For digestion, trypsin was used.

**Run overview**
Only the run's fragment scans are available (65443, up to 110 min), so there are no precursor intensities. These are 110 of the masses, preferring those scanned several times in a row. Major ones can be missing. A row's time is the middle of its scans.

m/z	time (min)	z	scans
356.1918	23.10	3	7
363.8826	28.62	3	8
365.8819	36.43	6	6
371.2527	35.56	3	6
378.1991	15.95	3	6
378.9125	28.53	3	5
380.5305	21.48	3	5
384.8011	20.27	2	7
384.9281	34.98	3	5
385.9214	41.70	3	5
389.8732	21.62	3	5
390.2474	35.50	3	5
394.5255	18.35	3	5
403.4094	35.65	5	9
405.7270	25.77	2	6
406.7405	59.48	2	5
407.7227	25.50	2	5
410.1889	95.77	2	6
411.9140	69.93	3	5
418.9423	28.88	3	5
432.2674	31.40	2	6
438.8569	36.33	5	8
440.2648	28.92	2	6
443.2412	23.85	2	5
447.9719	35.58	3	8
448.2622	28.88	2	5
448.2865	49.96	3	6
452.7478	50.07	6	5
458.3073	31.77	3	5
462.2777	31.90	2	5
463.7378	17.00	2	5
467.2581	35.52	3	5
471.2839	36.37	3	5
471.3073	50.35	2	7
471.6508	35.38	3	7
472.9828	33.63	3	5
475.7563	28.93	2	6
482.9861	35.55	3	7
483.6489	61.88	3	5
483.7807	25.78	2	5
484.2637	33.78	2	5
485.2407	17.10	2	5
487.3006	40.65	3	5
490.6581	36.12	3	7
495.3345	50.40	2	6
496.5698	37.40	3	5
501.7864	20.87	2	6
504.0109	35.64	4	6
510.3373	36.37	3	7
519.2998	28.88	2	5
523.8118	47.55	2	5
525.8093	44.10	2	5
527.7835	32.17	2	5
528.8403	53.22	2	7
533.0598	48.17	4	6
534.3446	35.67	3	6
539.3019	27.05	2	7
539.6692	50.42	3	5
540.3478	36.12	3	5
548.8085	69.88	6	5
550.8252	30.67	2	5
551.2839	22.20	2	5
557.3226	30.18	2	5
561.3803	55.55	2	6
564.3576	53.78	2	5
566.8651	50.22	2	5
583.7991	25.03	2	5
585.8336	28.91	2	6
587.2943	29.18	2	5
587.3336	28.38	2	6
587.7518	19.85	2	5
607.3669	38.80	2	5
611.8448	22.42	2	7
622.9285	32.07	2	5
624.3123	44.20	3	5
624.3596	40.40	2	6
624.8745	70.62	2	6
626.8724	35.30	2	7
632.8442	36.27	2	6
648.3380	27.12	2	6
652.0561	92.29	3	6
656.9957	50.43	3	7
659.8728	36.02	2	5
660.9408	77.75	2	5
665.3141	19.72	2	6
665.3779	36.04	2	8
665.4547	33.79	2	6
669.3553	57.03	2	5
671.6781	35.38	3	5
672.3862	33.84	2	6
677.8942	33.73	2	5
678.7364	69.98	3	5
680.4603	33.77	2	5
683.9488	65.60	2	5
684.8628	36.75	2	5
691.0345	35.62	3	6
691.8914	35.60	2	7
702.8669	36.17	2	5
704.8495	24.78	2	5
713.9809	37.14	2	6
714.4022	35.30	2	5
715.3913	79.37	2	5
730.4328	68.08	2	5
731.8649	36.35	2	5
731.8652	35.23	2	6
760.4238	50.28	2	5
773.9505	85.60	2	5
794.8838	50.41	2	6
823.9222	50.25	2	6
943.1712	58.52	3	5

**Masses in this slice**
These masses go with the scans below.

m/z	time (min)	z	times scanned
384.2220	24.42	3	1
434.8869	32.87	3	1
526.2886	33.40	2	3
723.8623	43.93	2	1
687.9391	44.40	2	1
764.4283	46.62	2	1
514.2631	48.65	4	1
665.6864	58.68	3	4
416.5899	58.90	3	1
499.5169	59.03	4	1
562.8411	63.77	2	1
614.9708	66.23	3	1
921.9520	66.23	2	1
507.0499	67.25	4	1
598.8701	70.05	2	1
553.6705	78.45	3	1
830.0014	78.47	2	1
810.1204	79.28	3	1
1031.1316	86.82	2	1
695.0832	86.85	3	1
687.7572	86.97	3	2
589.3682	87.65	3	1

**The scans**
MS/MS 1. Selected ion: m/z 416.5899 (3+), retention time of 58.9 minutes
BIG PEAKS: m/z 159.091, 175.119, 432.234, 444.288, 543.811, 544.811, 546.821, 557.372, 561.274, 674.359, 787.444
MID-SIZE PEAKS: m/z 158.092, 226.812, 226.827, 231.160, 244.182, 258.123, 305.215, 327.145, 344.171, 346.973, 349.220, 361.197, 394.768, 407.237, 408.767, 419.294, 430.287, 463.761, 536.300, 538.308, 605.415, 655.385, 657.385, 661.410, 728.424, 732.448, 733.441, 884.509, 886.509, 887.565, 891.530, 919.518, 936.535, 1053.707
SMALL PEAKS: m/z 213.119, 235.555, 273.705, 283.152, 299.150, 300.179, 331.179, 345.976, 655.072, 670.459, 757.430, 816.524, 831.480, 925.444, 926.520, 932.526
Ions assigned:
* 175.119 = y1
* 361.197 = y2
* 432.234 = y3
* 561.274 = y4
* 674.359 = y5
* 787.444 = y6
* 231.160 = b1^2+
* 816.524 = b4
* 408.767 = b4^2+
* 887.565 = b5
* 444.288 = b5^2+
* 158.092 = y1-NH3
* 344.171 = y2-NH3
* 557.372 = b2-NH3
* 670.459 = b3-NH3
* 258.123 = internal AW
* 159.091 = immonium W
* 305.215 = intact tag
Assignment: [+304.2071]-RILEAWR (0.99)

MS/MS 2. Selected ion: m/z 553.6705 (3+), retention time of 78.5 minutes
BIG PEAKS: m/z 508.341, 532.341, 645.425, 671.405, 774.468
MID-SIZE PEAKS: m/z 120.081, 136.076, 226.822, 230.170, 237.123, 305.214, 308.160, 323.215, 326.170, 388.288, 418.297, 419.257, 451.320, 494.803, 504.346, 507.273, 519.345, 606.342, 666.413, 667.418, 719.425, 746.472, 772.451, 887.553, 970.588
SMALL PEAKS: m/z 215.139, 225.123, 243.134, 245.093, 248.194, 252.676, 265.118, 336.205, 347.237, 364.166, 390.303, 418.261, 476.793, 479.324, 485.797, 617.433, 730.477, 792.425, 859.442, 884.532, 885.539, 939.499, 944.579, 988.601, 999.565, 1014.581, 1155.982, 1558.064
Ions assigned:
* 451.320 = y1
* 508.341 = y2
* 671.405 = y3
* 336.205 = y3^2+
* 772.451 = y4
* 885.539 = y5
* 1014.581 = y6
* 419.257 = b1
* 532.341 = b2
* 645.425 = b3
* 774.468 = b4
* 887.553 = b5
* 988.601 = b6
* 970.588 = b6-H2O
* 504.346 = a2
* 617.433 = a3
* 746.472 = a4
* 215.139 = internal IT
* 225.123 = internal LE-H2O
* 237.123 = internal TY-CO
* 243.134 = internal LE
* 265.118 = internal TY
* 136.076 = immonium Y
* 305.214 = intact tag
Assignment: [+304.2071]-NLLEITYGK[+304.2071] (0.99)

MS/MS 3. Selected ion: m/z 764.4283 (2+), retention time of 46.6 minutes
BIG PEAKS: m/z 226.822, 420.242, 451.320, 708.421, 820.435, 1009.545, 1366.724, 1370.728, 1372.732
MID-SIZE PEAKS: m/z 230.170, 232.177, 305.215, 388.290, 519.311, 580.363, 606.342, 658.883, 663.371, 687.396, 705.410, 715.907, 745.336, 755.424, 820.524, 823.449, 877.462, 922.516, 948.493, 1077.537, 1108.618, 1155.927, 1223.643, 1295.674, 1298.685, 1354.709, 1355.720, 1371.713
Ions assigned:
* 451.320 = y1
* 580.363 = y2
* 708.421 = y4
* 823.449 = y5
* 922.516 = y6
* 1009.545 = y7
* 1108.618 = y8
* 420.242 = b1
* 519.311 = b2
* 606.342 = b3
* 705.410 = b4
* 820.435 = b5
* 877.462 = b6
* 948.493 = b7
* 1077.537 = b8
* 687.396 = b4-H2O
* 755.424 = precursor-H2O^2+
* 305.215 = intact tag
Assignment: [+304.2071]-DVSVDGAEK[+304.2071] (0.99)

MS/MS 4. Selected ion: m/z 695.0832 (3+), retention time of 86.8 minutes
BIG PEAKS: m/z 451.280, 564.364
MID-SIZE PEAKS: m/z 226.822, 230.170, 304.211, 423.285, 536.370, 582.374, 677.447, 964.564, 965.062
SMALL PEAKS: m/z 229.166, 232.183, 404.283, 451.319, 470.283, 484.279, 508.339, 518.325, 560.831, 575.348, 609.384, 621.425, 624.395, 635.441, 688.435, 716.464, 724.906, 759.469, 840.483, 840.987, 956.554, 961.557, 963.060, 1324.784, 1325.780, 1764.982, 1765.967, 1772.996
Ions assigned:
* 451.319 = y1
* 635.441 = y3
* 1324.784 = y10
* 840.483 = y14^2+
* 404.283 = b1
* 518.325 = b2
* 575.348 = b3
* 688.435 = b4
* 759.469 = b5
* 840.987 = y14^2+ isotope
* 1325.780 = y10 isotope
Assignment: [+304.2071]-VNGIAPGAILTDALK[+304.2071] with a sodium ion in place of a proton (+21.982 Da) (unlocalised) (0.40)

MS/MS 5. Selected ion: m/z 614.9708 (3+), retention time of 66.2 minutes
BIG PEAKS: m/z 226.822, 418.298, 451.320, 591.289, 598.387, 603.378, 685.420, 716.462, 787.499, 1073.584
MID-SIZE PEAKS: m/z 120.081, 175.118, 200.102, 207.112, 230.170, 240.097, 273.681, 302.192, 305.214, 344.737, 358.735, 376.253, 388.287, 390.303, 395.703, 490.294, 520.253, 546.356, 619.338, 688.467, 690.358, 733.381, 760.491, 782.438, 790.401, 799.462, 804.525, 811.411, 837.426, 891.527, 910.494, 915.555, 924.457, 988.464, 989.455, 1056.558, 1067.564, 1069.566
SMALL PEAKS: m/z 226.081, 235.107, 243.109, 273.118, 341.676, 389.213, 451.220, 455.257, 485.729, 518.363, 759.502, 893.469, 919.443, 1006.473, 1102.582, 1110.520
Ions assigned:
* 175.118 = y1
* 389.213 = y3
* 520.253 = y4
* 591.289 = y5
* 690.358 = y6
* 837.426 = y7
* 924.457 = y8
* 1110.520 = y10
* 376.253 = b1
* 490.294 = b2
* 619.338 = b3
* 733.381 = b4
* 790.401 = b5
* 919.443 = b6
* 1006.473 = b7
* 273.118 = y2-NH3
* 988.464 = b7-H2O
* 989.455 = b7-NH3
* 120.081 = immonium F
* 305.214 = intact tag
Assignment: [+304.2071]-ANENGESFVAMVDR (0.99)
Looks chimeric with: [+304.2071]-LQGIAQQNSFK[+304.2071], 3+, precursor 614.70. Ions: y1 451.320, b2 546.356, y2 598.387, b3 603.378, y3 685.420, b4 716.462, b5 787.499, y4 799.462, b6 915.555

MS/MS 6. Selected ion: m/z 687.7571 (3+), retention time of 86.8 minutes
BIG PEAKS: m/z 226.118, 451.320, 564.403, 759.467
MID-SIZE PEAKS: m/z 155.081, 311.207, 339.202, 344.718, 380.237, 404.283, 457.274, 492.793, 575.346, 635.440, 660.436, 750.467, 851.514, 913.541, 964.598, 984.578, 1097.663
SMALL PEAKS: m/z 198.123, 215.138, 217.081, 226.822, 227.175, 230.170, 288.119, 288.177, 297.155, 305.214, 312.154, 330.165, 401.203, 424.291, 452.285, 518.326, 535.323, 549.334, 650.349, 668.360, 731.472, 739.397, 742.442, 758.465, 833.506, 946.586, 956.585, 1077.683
Ions assigned:
* 451.320 = y1
* 564.403 = y2
* 635.440 = y3
* 750.467 = y4
* 851.514 = y5
* 964.598 = y6
* 1077.683 = y7
* 404.283 = b1
* 518.326 = b2
* 575.346 = b3
* 759.467 = b5
* 913.541 = b7
* 984.578 = b8
* 1097.663 = b9
* 833.506 = y5-H2O
* 946.586 = y6-H2O
* 742.442 = b5-NH3
* 731.472 = a5
* 956.585 = a8
* 155.081 = internal PG
* 215.138 = internal LT
* 217.081 = internal TD
* 226.118 = internal APG
* 227.175 = internal IL
* 288.119 = internal TDA
* 297.155 = internal APGA
* 312.154 = internal LTD-H2O
* 330.165 = internal LTD
* 339.202 = internal GIAP
* 401.203 = internal LTDA
* 452.285 = internal PGAIL
* 305.214 = intact tag
Assignment: [+304.2071]-VNGIAPGAILTDALK[+304.2071] (0.99)

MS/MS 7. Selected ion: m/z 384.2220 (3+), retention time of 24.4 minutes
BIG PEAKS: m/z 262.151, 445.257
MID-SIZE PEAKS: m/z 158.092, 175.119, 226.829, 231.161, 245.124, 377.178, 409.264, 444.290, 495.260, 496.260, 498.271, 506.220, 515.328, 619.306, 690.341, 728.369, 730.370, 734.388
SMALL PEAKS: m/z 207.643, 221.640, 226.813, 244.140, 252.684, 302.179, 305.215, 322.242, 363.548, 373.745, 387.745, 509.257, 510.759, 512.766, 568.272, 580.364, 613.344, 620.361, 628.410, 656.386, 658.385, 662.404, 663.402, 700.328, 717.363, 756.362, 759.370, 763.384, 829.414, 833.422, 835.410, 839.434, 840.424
Ions assigned:
* 175.119 = y1
* 262.151 = y2
* 377.178 = y3
* 506.220 = y4
* 619.306 = y5
* 690.341 = y6
* 231.161 = b1^2+
* 387.745 = b4^2+
* 445.257 = b5^2+
* 158.092 = y1-NH3
* 244.140 = y2-H2O
* 245.124 = y2-NH3
* 515.328 = b2-NH3
* 628.410 = b3-NH3
* 305.215 = intact tag
Assignment: [+304.2071]-RAIEDSR (0.99)

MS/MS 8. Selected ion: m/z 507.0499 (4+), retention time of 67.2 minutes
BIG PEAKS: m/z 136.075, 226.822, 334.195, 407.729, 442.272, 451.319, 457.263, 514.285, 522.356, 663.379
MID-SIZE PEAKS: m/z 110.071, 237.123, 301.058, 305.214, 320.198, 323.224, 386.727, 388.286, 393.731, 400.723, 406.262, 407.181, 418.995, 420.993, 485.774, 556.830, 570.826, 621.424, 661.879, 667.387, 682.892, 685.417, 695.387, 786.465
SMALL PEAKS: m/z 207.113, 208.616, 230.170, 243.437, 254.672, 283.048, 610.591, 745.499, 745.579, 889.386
Ions assigned:
* 451.319 = y1
* 522.356 = y2
* 685.417 = y3
* 786.465 = y4
* 556.830 = y8^2+
* 442.272 = b1
* 667.387 = b3
* 334.195 = b3^2+
* 407.729 = b4^2+
* 457.263 = b5^2+
* 485.774 = b6^2+
* 514.285 = b7^2+
* 570.826 = b8^2+
* 661.879 = b10-H2O^2+
* 110.071 = immonium H
* 136.075 = immonium Y
* 305.214 = intact tag
Assignment: [+304.2071]-HPQFVGGLVTYAK[+304.2071] (0.99)

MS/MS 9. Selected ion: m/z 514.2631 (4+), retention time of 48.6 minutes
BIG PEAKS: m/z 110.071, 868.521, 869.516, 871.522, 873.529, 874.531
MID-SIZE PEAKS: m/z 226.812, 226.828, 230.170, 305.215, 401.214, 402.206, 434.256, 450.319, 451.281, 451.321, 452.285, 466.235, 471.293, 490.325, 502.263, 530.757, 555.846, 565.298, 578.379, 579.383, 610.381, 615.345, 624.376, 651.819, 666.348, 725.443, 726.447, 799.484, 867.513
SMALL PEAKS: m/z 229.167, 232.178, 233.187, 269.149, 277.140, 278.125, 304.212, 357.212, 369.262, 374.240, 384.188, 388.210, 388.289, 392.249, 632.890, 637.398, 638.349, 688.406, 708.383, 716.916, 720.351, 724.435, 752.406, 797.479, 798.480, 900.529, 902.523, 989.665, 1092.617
Ions assigned:
* 401.214 = y3
* 502.263 = y4
* 615.345 = y5
* 752.406 = y6
* 434.256 = b1
* 565.298 = b2
* 666.348 = b3
* 402.206 = b4^2+
* 466.235 = b6^2+
* 530.757 = b7^2+
* 651.819 = b9^2+
* 720.351 = b10^2+
* 384.188 = y3-NH3
* 638.349 = a3
* 110.071 = immonium H
* 305.215 = intact tag
Assignment: [+304.2071]-EMTHAGELEHLTPER (0.99)

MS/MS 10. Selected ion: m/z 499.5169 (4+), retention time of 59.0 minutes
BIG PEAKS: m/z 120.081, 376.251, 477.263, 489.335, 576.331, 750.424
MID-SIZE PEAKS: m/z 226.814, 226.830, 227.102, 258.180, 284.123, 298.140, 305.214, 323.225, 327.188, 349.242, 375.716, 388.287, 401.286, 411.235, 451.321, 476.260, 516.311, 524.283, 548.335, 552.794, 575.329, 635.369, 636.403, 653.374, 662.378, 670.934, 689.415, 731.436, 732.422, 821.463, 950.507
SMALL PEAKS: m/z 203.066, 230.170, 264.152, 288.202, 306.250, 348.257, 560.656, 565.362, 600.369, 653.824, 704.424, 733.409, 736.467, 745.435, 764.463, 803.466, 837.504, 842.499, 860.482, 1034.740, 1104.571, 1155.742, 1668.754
Ions assigned:
* 288.202 = y2
* 401.286 = y3
* 516.311 = y4
* 653.374 = y5
* 327.188 = y5^2+
* 750.424 = y6
* 375.716 = y6^2+
* 821.463 = y7
* 411.235 = y7^2+
* 950.507 = y8
* 524.283 = y9^2+
* 1104.571 = y10
* 552.794 = y10^2+
* 653.824 = y12^2+
* 477.263 = b2
* 576.331 = b3
* 689.415 = b4
* 635.369 = y5-H2O
* 732.422 = y6-H2O
* 548.335 = a3
* 203.066 = internal SD
* 227.102 = internal PE
* 284.123 = internal GPE
* 298.140 = internal PEA
* 305.214 = intact tag
Assignment: [+304.2071]-GDVISDGPEAPHDILR (0.99)

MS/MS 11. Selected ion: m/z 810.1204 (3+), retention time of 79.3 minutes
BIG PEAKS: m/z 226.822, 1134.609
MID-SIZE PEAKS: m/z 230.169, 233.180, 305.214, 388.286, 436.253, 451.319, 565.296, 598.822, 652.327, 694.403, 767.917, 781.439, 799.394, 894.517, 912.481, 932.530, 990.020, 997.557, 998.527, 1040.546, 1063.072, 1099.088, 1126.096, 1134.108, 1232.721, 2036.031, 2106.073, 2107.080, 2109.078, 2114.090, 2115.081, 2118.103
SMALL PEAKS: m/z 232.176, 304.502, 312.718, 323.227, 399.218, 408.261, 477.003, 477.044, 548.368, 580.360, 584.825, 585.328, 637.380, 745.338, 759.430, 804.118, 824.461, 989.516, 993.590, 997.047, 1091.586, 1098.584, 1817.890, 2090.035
Ions assigned:
* 451.319 = y1
* 580.360 = y2
* 637.380 = y3
* 694.403 = y4
* 781.439 = y5
* 894.517 = y6
* 993.590 = y7
* 1232.721 = y10
* 932.530 = y15^2+
* 997.047 = y16^2+
* 436.253 = b1
* 565.296 = b2
* 652.327 = b3
* 799.394 = b4
* 912.481 = b5
* 1040.546 = b6
* 598.822 = b7^2+
* 767.917 = b11^2+
* 824.461 = b12^2+
* 989.516 = b16^2+
* 408.261 = a1
* 804.118 = precursor-H2O^3+
* 305.214 = intact tag
* 990.020 = b16^2+ isotope
* 997.557 = y16^2+ isotope
Assignment: [+304.2071]-MESFLQRPAAVLSGGEK[+304.2071] (0.99)

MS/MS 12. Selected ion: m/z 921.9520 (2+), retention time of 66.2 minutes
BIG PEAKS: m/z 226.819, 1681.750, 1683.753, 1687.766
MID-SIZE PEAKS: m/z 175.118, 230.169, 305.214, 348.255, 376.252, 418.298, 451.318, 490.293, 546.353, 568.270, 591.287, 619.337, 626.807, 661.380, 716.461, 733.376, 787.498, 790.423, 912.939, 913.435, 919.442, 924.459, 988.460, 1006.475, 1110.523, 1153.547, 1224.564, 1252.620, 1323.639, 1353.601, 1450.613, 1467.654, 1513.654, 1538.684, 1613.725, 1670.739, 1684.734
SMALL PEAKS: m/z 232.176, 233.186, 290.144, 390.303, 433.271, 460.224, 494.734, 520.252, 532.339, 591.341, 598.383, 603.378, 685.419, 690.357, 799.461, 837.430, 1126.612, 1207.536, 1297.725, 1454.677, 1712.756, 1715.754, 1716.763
Same neutral mass as scan 5, at another charge and at about the same time. Recurring here: scan 5's b7, y1, y4, y5, y6, y7, y8 and y10.
Ions assigned:
* 175.118 = y1
* 290.144 = y2
* 520.252 = y4
* 591.287 = y5
* 690.357 = y6
* 837.430 = y7
* 924.459 = y8
* 1110.523 = y10
* 1224.564 = y11
* 1353.601 = y12
* 1467.654 = y13
* 376.252 = b1
* 490.293 = b2
* 619.337 = b3
* 733.376 = b4
* 919.442 = b6
* 1006.475 = b7
* 1153.547 = b8
* 1252.620 = b9
* 1323.639 = b10
* 1454.677 = b11
* 1207.536 = y11-NH3
* 1450.613 = y13-NH3
* 988.460 = b7-H2O
* 348.255 = a1
* 591.341 = a3
* 912.939 = precursor-H2O^2+
* 913.435 = precursor-NH3^2+
* 305.214 = intact tag
Assignment: [+304.2071]-ANENGESFVAMVDR (0.99)
Looks chimeric with: [+304.2071]-LQGIAQQNSFK[+304.2071], 2+, precursor 921.54. Ions: y1 451.318, b2 546.353, y2 598.383, b3 603.378, y3 685.419, b4 716.461, b5 787.498, y4 799.461, y7 1126.612

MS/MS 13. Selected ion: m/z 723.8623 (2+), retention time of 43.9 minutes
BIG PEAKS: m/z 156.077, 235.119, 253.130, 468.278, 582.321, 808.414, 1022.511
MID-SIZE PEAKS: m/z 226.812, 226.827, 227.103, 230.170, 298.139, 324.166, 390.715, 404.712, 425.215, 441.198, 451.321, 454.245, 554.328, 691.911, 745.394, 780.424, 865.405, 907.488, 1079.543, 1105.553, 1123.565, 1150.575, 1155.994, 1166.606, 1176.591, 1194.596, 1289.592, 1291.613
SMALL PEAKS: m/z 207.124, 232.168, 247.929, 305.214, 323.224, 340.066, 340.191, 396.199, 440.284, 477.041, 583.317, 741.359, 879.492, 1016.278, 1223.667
Ions assigned:
* 156.077 = y1
* 253.130 = y2
* 324.166 = y3
* 425.215 = y4
* 865.405 = y8
* 468.278 = b1
* 582.321 = b2
* 808.414 = b4
* 907.488 = b5
* 1022.511 = b6
* 1123.565 = b7
* 1194.596 = b8
* 235.119 = y2-H2O
* 1105.553 = b7-H2O
* 1176.591 = b8-H2O
* 440.284 = a1
* 554.328 = a2
* 780.424 = a4
* 879.492 = a5
* 1166.606 = a8
* 227.103 = internal PE
* 441.198 = internal PEVD
* 305.214 = intact tag
Assignment: [+304.2071]-YNPEVDTAPH (0.99)

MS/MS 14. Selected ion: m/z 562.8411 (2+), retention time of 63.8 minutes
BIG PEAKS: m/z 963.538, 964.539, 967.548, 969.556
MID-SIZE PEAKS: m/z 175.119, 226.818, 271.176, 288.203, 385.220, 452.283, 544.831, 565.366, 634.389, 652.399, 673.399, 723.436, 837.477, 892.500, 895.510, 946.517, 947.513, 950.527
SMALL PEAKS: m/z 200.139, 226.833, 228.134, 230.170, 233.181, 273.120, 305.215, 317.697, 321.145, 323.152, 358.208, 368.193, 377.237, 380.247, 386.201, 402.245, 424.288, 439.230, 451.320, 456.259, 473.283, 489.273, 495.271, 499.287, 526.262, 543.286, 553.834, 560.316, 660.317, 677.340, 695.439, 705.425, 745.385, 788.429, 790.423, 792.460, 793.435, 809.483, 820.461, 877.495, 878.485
Ions assigned:
* 175.119 = y1
* 288.203 = y2
* 402.245 = y3
* 473.283 = y4
* 560.316 = y5
* 673.399 = y6
* 452.283 = b1
* 565.366 = b2
* 652.399 = b3
* 723.436 = b4
* 837.477 = b5
* 271.176 = y2-NH3
* 385.220 = y3-NH3
* 456.259 = y4-NH3
* 543.286 = y5-NH3
* 634.389 = b3-H2O
* 705.425 = b4-H2O
* 424.288 = a1
* 695.439 = a4
* 809.483 = a5
* 553.834 = precursor-H2O^2+
* 273.120 = internal SAN
* 386.201 = internal LSAN
* 305.215 = intact tag
Assignment: [+304.2071]-FLSANIR (0.99)

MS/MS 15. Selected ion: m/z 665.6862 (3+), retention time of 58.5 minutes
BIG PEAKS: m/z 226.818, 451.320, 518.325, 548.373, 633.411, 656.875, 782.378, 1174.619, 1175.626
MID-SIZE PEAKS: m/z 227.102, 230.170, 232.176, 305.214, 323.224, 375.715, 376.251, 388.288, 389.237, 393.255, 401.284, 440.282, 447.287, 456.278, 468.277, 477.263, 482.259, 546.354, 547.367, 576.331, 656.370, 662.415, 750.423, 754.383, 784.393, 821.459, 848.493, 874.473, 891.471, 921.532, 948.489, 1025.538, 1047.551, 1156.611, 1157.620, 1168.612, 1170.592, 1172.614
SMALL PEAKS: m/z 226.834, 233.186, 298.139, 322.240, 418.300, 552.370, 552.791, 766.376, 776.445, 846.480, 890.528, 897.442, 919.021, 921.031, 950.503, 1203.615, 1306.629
Same neutral mass as scan 10, in a different charge state. The peaks in common include scan 10's b2, b3, y3, y6, y6^2+, y7, y8 and y10^2+.
Ions assigned:
* 401.284 = y3
* 750.423 = y6
* 375.715 = y6^2+
* 821.459 = y7
* 950.503 = y8
* 1047.551 = y9
* 552.791 = y10^2+
* 1306.629 = y12
* 477.263 = b2
* 576.331 = b3
* 776.445 = b5
* 891.471 = b6
* 948.489 = b7
* 305.214 = intact tag
Assignment: [+304.2071]-GDVISDGPEAPHDILR (0.90)

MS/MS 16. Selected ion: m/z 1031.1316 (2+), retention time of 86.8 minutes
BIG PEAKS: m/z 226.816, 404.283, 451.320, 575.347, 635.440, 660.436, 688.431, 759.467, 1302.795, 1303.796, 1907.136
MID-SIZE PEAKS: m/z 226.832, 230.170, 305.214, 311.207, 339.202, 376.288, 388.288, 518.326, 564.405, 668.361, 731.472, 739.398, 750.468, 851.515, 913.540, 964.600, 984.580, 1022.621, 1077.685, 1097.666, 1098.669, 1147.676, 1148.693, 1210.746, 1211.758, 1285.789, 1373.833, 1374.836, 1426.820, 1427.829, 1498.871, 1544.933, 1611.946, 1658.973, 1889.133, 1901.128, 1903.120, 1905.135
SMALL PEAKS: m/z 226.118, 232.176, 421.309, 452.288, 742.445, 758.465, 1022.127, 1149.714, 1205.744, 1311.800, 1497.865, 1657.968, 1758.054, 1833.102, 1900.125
Same neutral mass as scan 6, at another charge and at about the same time. Shared peaks include that scan's b9, y1, y2, y3, y4, y5, y6 and y7.
Ions assigned:
* 451.320 = y1
* 564.405 = y2
* 635.440 = y3
* 750.468 = y4
* 851.515 = y5
* 964.600 = y6
* 1077.685 = y7
* 1205.744 = y9
* 1302.795 = y10
* 1373.833 = y11
* 1657.968 = y14
* 404.283 = b1
* 518.326 = b2
* 575.347 = b3
* 688.431 = b4
* 759.467 = b5
* 913.540 = b7
* 984.580 = b8
* 1097.666 = b9
* 1210.746 = b10
* 1311.800 = b11
* 1426.820 = b12
* 1497.865 = b13
* 742.445 = b5-NH3
* 376.288 = a1
* 660.436 = a4
* 731.472 = a5
* 1022.127 = precursor-H2O^2+
* 1022.621 = precursor-NH3^2+
* 226.118 = internal APG
* 339.202 = internal GIAP
* 452.288 = internal PGAIL
* 305.214 = intact tag
* 1098.669 = b9 isotope
* 1303.796 = y10 isotope
* 1374.836 = y11 isotope
* 1427.829 = b12 isotope
* 1498.871 = b13 isotope
Assignment: [+304.2071]-VNGIAPGAILTDALK[+304.2071] (0.99)

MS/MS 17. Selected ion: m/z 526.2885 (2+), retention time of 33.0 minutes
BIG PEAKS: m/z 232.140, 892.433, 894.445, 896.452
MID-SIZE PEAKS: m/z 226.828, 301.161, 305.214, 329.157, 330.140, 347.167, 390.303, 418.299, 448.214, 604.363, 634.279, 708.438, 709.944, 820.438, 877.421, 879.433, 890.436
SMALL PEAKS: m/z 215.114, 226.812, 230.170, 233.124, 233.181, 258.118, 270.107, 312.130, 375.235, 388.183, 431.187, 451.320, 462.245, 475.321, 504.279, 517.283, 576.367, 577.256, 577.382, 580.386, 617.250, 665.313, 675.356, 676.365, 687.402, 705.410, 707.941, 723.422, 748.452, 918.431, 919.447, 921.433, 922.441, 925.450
Ions assigned:
* 232.140 = y2
* 347.167 = y3
* 448.214 = y4
* 577.256 = y5
* 634.279 = y6
* 418.299 = b1
* 475.321 = b2
* 604.363 = b3
* 705.410 = b4
* 820.438 = b5
* 215.114 = y2-NH3
* 329.157 = y3-H2O
* 330.140 = y3-NH3
* 431.187 = y4-NH3
* 617.250 = y6-NH3
* 687.402 = b4-H2O
* 390.303 = a1
* 576.367 = a3
* 517.283 = precursor-H2O^2+
* 305.214 = intact tag
Assignment: [+304.2071]-IGETN[+0.9840]GR (0.99)

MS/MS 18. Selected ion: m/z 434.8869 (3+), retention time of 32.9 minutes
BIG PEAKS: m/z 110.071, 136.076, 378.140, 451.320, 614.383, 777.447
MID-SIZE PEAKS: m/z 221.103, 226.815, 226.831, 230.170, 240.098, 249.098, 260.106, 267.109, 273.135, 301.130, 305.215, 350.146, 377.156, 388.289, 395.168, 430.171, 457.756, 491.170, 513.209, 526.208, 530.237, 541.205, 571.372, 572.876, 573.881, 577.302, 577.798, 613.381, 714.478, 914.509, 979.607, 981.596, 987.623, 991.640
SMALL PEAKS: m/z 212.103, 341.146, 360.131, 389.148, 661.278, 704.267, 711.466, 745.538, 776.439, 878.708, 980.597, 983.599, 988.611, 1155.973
Ions assigned:
* 451.320 = y1
* 614.383 = y2
* 777.447 = y3
* 914.509 = y4
* 457.756 = y4^2+
* 260.106 = b2
* 389.148 = b3
* 526.208 = b4
* 577.302 = y6-H2O^2+
* 577.798 = y6-NH3^2+
* 249.098 = internal EH-H2O
* 267.109 = internal EH
* 273.135 = internal HY-CO
* 301.130 = internal HY
* 377.156 = internal QEH-H2O
* 395.168 = internal QEH
* 430.171 = internal EHY
* 110.071 = immonium H
* 136.076 = immonium Y
* 305.215 = intact tag
Assignment: MQEHYYK[+304.2071] (0.98)

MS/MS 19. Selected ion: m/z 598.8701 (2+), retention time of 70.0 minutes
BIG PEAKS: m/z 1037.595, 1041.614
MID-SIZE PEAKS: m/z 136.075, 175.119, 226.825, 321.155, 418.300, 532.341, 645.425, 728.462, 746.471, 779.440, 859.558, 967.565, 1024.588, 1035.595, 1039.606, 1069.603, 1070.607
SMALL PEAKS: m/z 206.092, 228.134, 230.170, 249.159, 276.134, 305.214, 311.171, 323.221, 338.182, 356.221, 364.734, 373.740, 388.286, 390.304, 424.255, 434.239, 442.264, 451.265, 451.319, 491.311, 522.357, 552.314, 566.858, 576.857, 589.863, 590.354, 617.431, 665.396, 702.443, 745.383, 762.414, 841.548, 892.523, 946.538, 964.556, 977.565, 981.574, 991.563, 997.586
Ions assigned:
* 175.119 = y1
* 338.182 = y2
* 451.265 = y3
* 552.314 = y4
* 665.396 = y5
* 779.440 = y6
* 418.300 = b1
* 532.341 = b2
* 645.425 = b3
* 746.471 = b4
* 859.558 = b5
* 321.155 = y2-NH3
* 434.239 = y3-NH3
* 762.414 = y6-NH3
* 728.462 = b4-H2O
* 841.548 = b5-H2O
* 390.304 = a1
* 617.431 = a3
* 589.863 = precursor-H2O^2+
* 590.354 = precursor-NH3^2+
* 442.264 = internal NLTL
* 136.075 = immonium Y
* 305.214 = intact tag
Assignment: [+304.2071]-INLTLYR (0.99)

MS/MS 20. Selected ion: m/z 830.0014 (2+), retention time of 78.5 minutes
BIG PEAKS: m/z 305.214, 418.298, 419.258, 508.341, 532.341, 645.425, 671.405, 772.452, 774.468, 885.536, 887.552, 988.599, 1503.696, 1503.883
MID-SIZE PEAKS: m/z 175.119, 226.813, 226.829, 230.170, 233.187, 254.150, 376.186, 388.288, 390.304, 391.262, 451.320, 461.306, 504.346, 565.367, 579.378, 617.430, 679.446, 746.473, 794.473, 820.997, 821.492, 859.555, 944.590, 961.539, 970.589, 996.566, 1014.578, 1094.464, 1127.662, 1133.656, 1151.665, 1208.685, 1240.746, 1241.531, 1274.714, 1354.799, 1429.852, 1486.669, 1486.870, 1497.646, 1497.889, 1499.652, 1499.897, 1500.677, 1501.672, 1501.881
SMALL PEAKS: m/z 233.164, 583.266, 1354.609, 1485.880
The same neutral mass as scan 2, in a different charge state and at about the same time. Shared peaks include scan 2's b5, b6, y1, y2, y3, y4, y5 and y6.
Ions assigned:
* 451.320 = y1
* 508.341 = y2
* 671.405 = y3
* 772.452 = y4
* 885.536 = y5
* 1014.578 = y6
* 1127.662 = y7
* 1240.746 = y8
* 419.258 = b1
* 532.341 = b2
* 645.425 = b3
* 774.468 = b4
* 887.552 = b5
* 988.599 = b6
* 1151.665 = b7
* 1208.685 = b8
* 996.566 = y6-H2O
* 970.589 = b6-H2O
* 1133.656 = b7-H2O
* 391.262 = a1
* 504.346 = a2
* 617.430 = a3
* 746.473 = a4
* 859.555 = a5
* 820.997 = precursor-H2O^2+
* 821.492 = precursor-NH3^2+
* 305.214 = intact tag
Assignment: [+304.2071]-NLLEITYGK[+304.2071] (0.99)

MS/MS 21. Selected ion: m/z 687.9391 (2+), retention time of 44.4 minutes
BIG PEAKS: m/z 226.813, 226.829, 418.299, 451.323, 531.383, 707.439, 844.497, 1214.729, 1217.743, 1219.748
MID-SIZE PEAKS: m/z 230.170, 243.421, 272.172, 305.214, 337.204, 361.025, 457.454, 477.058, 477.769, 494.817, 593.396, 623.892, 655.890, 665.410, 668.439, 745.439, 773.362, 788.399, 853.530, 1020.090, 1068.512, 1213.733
Ions assigned:
* 451.323 = y1
* 593.396 = y3
* 707.439 = y4
* 844.497 = y5
* 418.299 = b1
* 531.383 = b2
* 668.439 = b3
* 853.530 = b5
* 305.214 = intact tag
Assignment: [+304.2071]-LIHNAAK[+304.2071] (0.99)

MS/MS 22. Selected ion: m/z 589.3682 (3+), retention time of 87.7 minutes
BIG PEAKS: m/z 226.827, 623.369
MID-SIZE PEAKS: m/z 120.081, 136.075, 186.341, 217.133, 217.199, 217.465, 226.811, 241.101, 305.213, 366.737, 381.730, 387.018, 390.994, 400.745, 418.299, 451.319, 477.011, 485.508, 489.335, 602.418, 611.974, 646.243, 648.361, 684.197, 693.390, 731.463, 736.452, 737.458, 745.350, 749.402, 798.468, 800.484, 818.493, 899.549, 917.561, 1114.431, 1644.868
Ions assigned:
* 451.319 = y1
* 623.369 = y3
* 736.452 = y4
* 418.299 = b1
* 489.335 = b2
* 602.418 = b3
* 731.463 = b4
* 818.493 = b5
* 917.561 = b6
* 800.484 = b5-H2O
* 899.549 = b6-H2O
* 305.213 = intact tag
Assignment: [+304.2071]-IALESVLLGDK[+304.2071] (0.99)

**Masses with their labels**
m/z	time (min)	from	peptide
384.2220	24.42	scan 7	[+304.2071]-RAIEDSR
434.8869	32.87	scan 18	MQEHYYK[+304.2071]
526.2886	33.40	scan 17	[+304.2071]-IGETN[+0.9840]GR
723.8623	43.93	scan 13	[+304.2071]-YNPEVDTAPH
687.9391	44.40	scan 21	[+304.2071]-LIHNAAK[+304.2071]
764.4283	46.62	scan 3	[+304.2071]-DVSVDGAEK[+304.2071]
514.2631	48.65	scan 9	[+304.2071]-EMTHAGELEHLTPER
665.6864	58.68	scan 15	[+304.2071]-GDVISDGPEAPHDILR
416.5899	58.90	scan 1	[+304.2071]-RILEAWR
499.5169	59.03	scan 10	[+304.2071]-GDVISDGPEAPHDILR
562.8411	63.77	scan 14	[+304.2071]-FLSANIR
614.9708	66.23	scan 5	[+304.2071]-ANENGESFVAMVDR
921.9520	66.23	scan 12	[+304.2071]-ANENGESFVAMVDR
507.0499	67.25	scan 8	[+304.2071]-HPQFVGGLVTYAK[+304.2071]
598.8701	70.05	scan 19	[+304.2071]-INLTLYR
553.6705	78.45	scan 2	[+304.2071]-NLLEITYGK[+304.2071]
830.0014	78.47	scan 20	[+304.2071]-NLLEITYGK[+304.2071]
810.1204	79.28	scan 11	[+304.2071]-MESFLQRPAAVLSGGEK[+304.2071]
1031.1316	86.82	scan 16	[+304.2071]-VNGIAPGAILTDALK[+304.2071]
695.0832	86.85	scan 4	[+304.2071]-VNGIAPGAILTDALK[+304.2071] plus a sodium ion in place of a proton (+21.982 Da), site not determined (only a guess)
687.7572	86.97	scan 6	[+304.2071]-VNGIAPGAILTDALK[+304.2071]
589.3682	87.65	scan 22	[+304.2071]-IALESVLLGDK[+304.2071]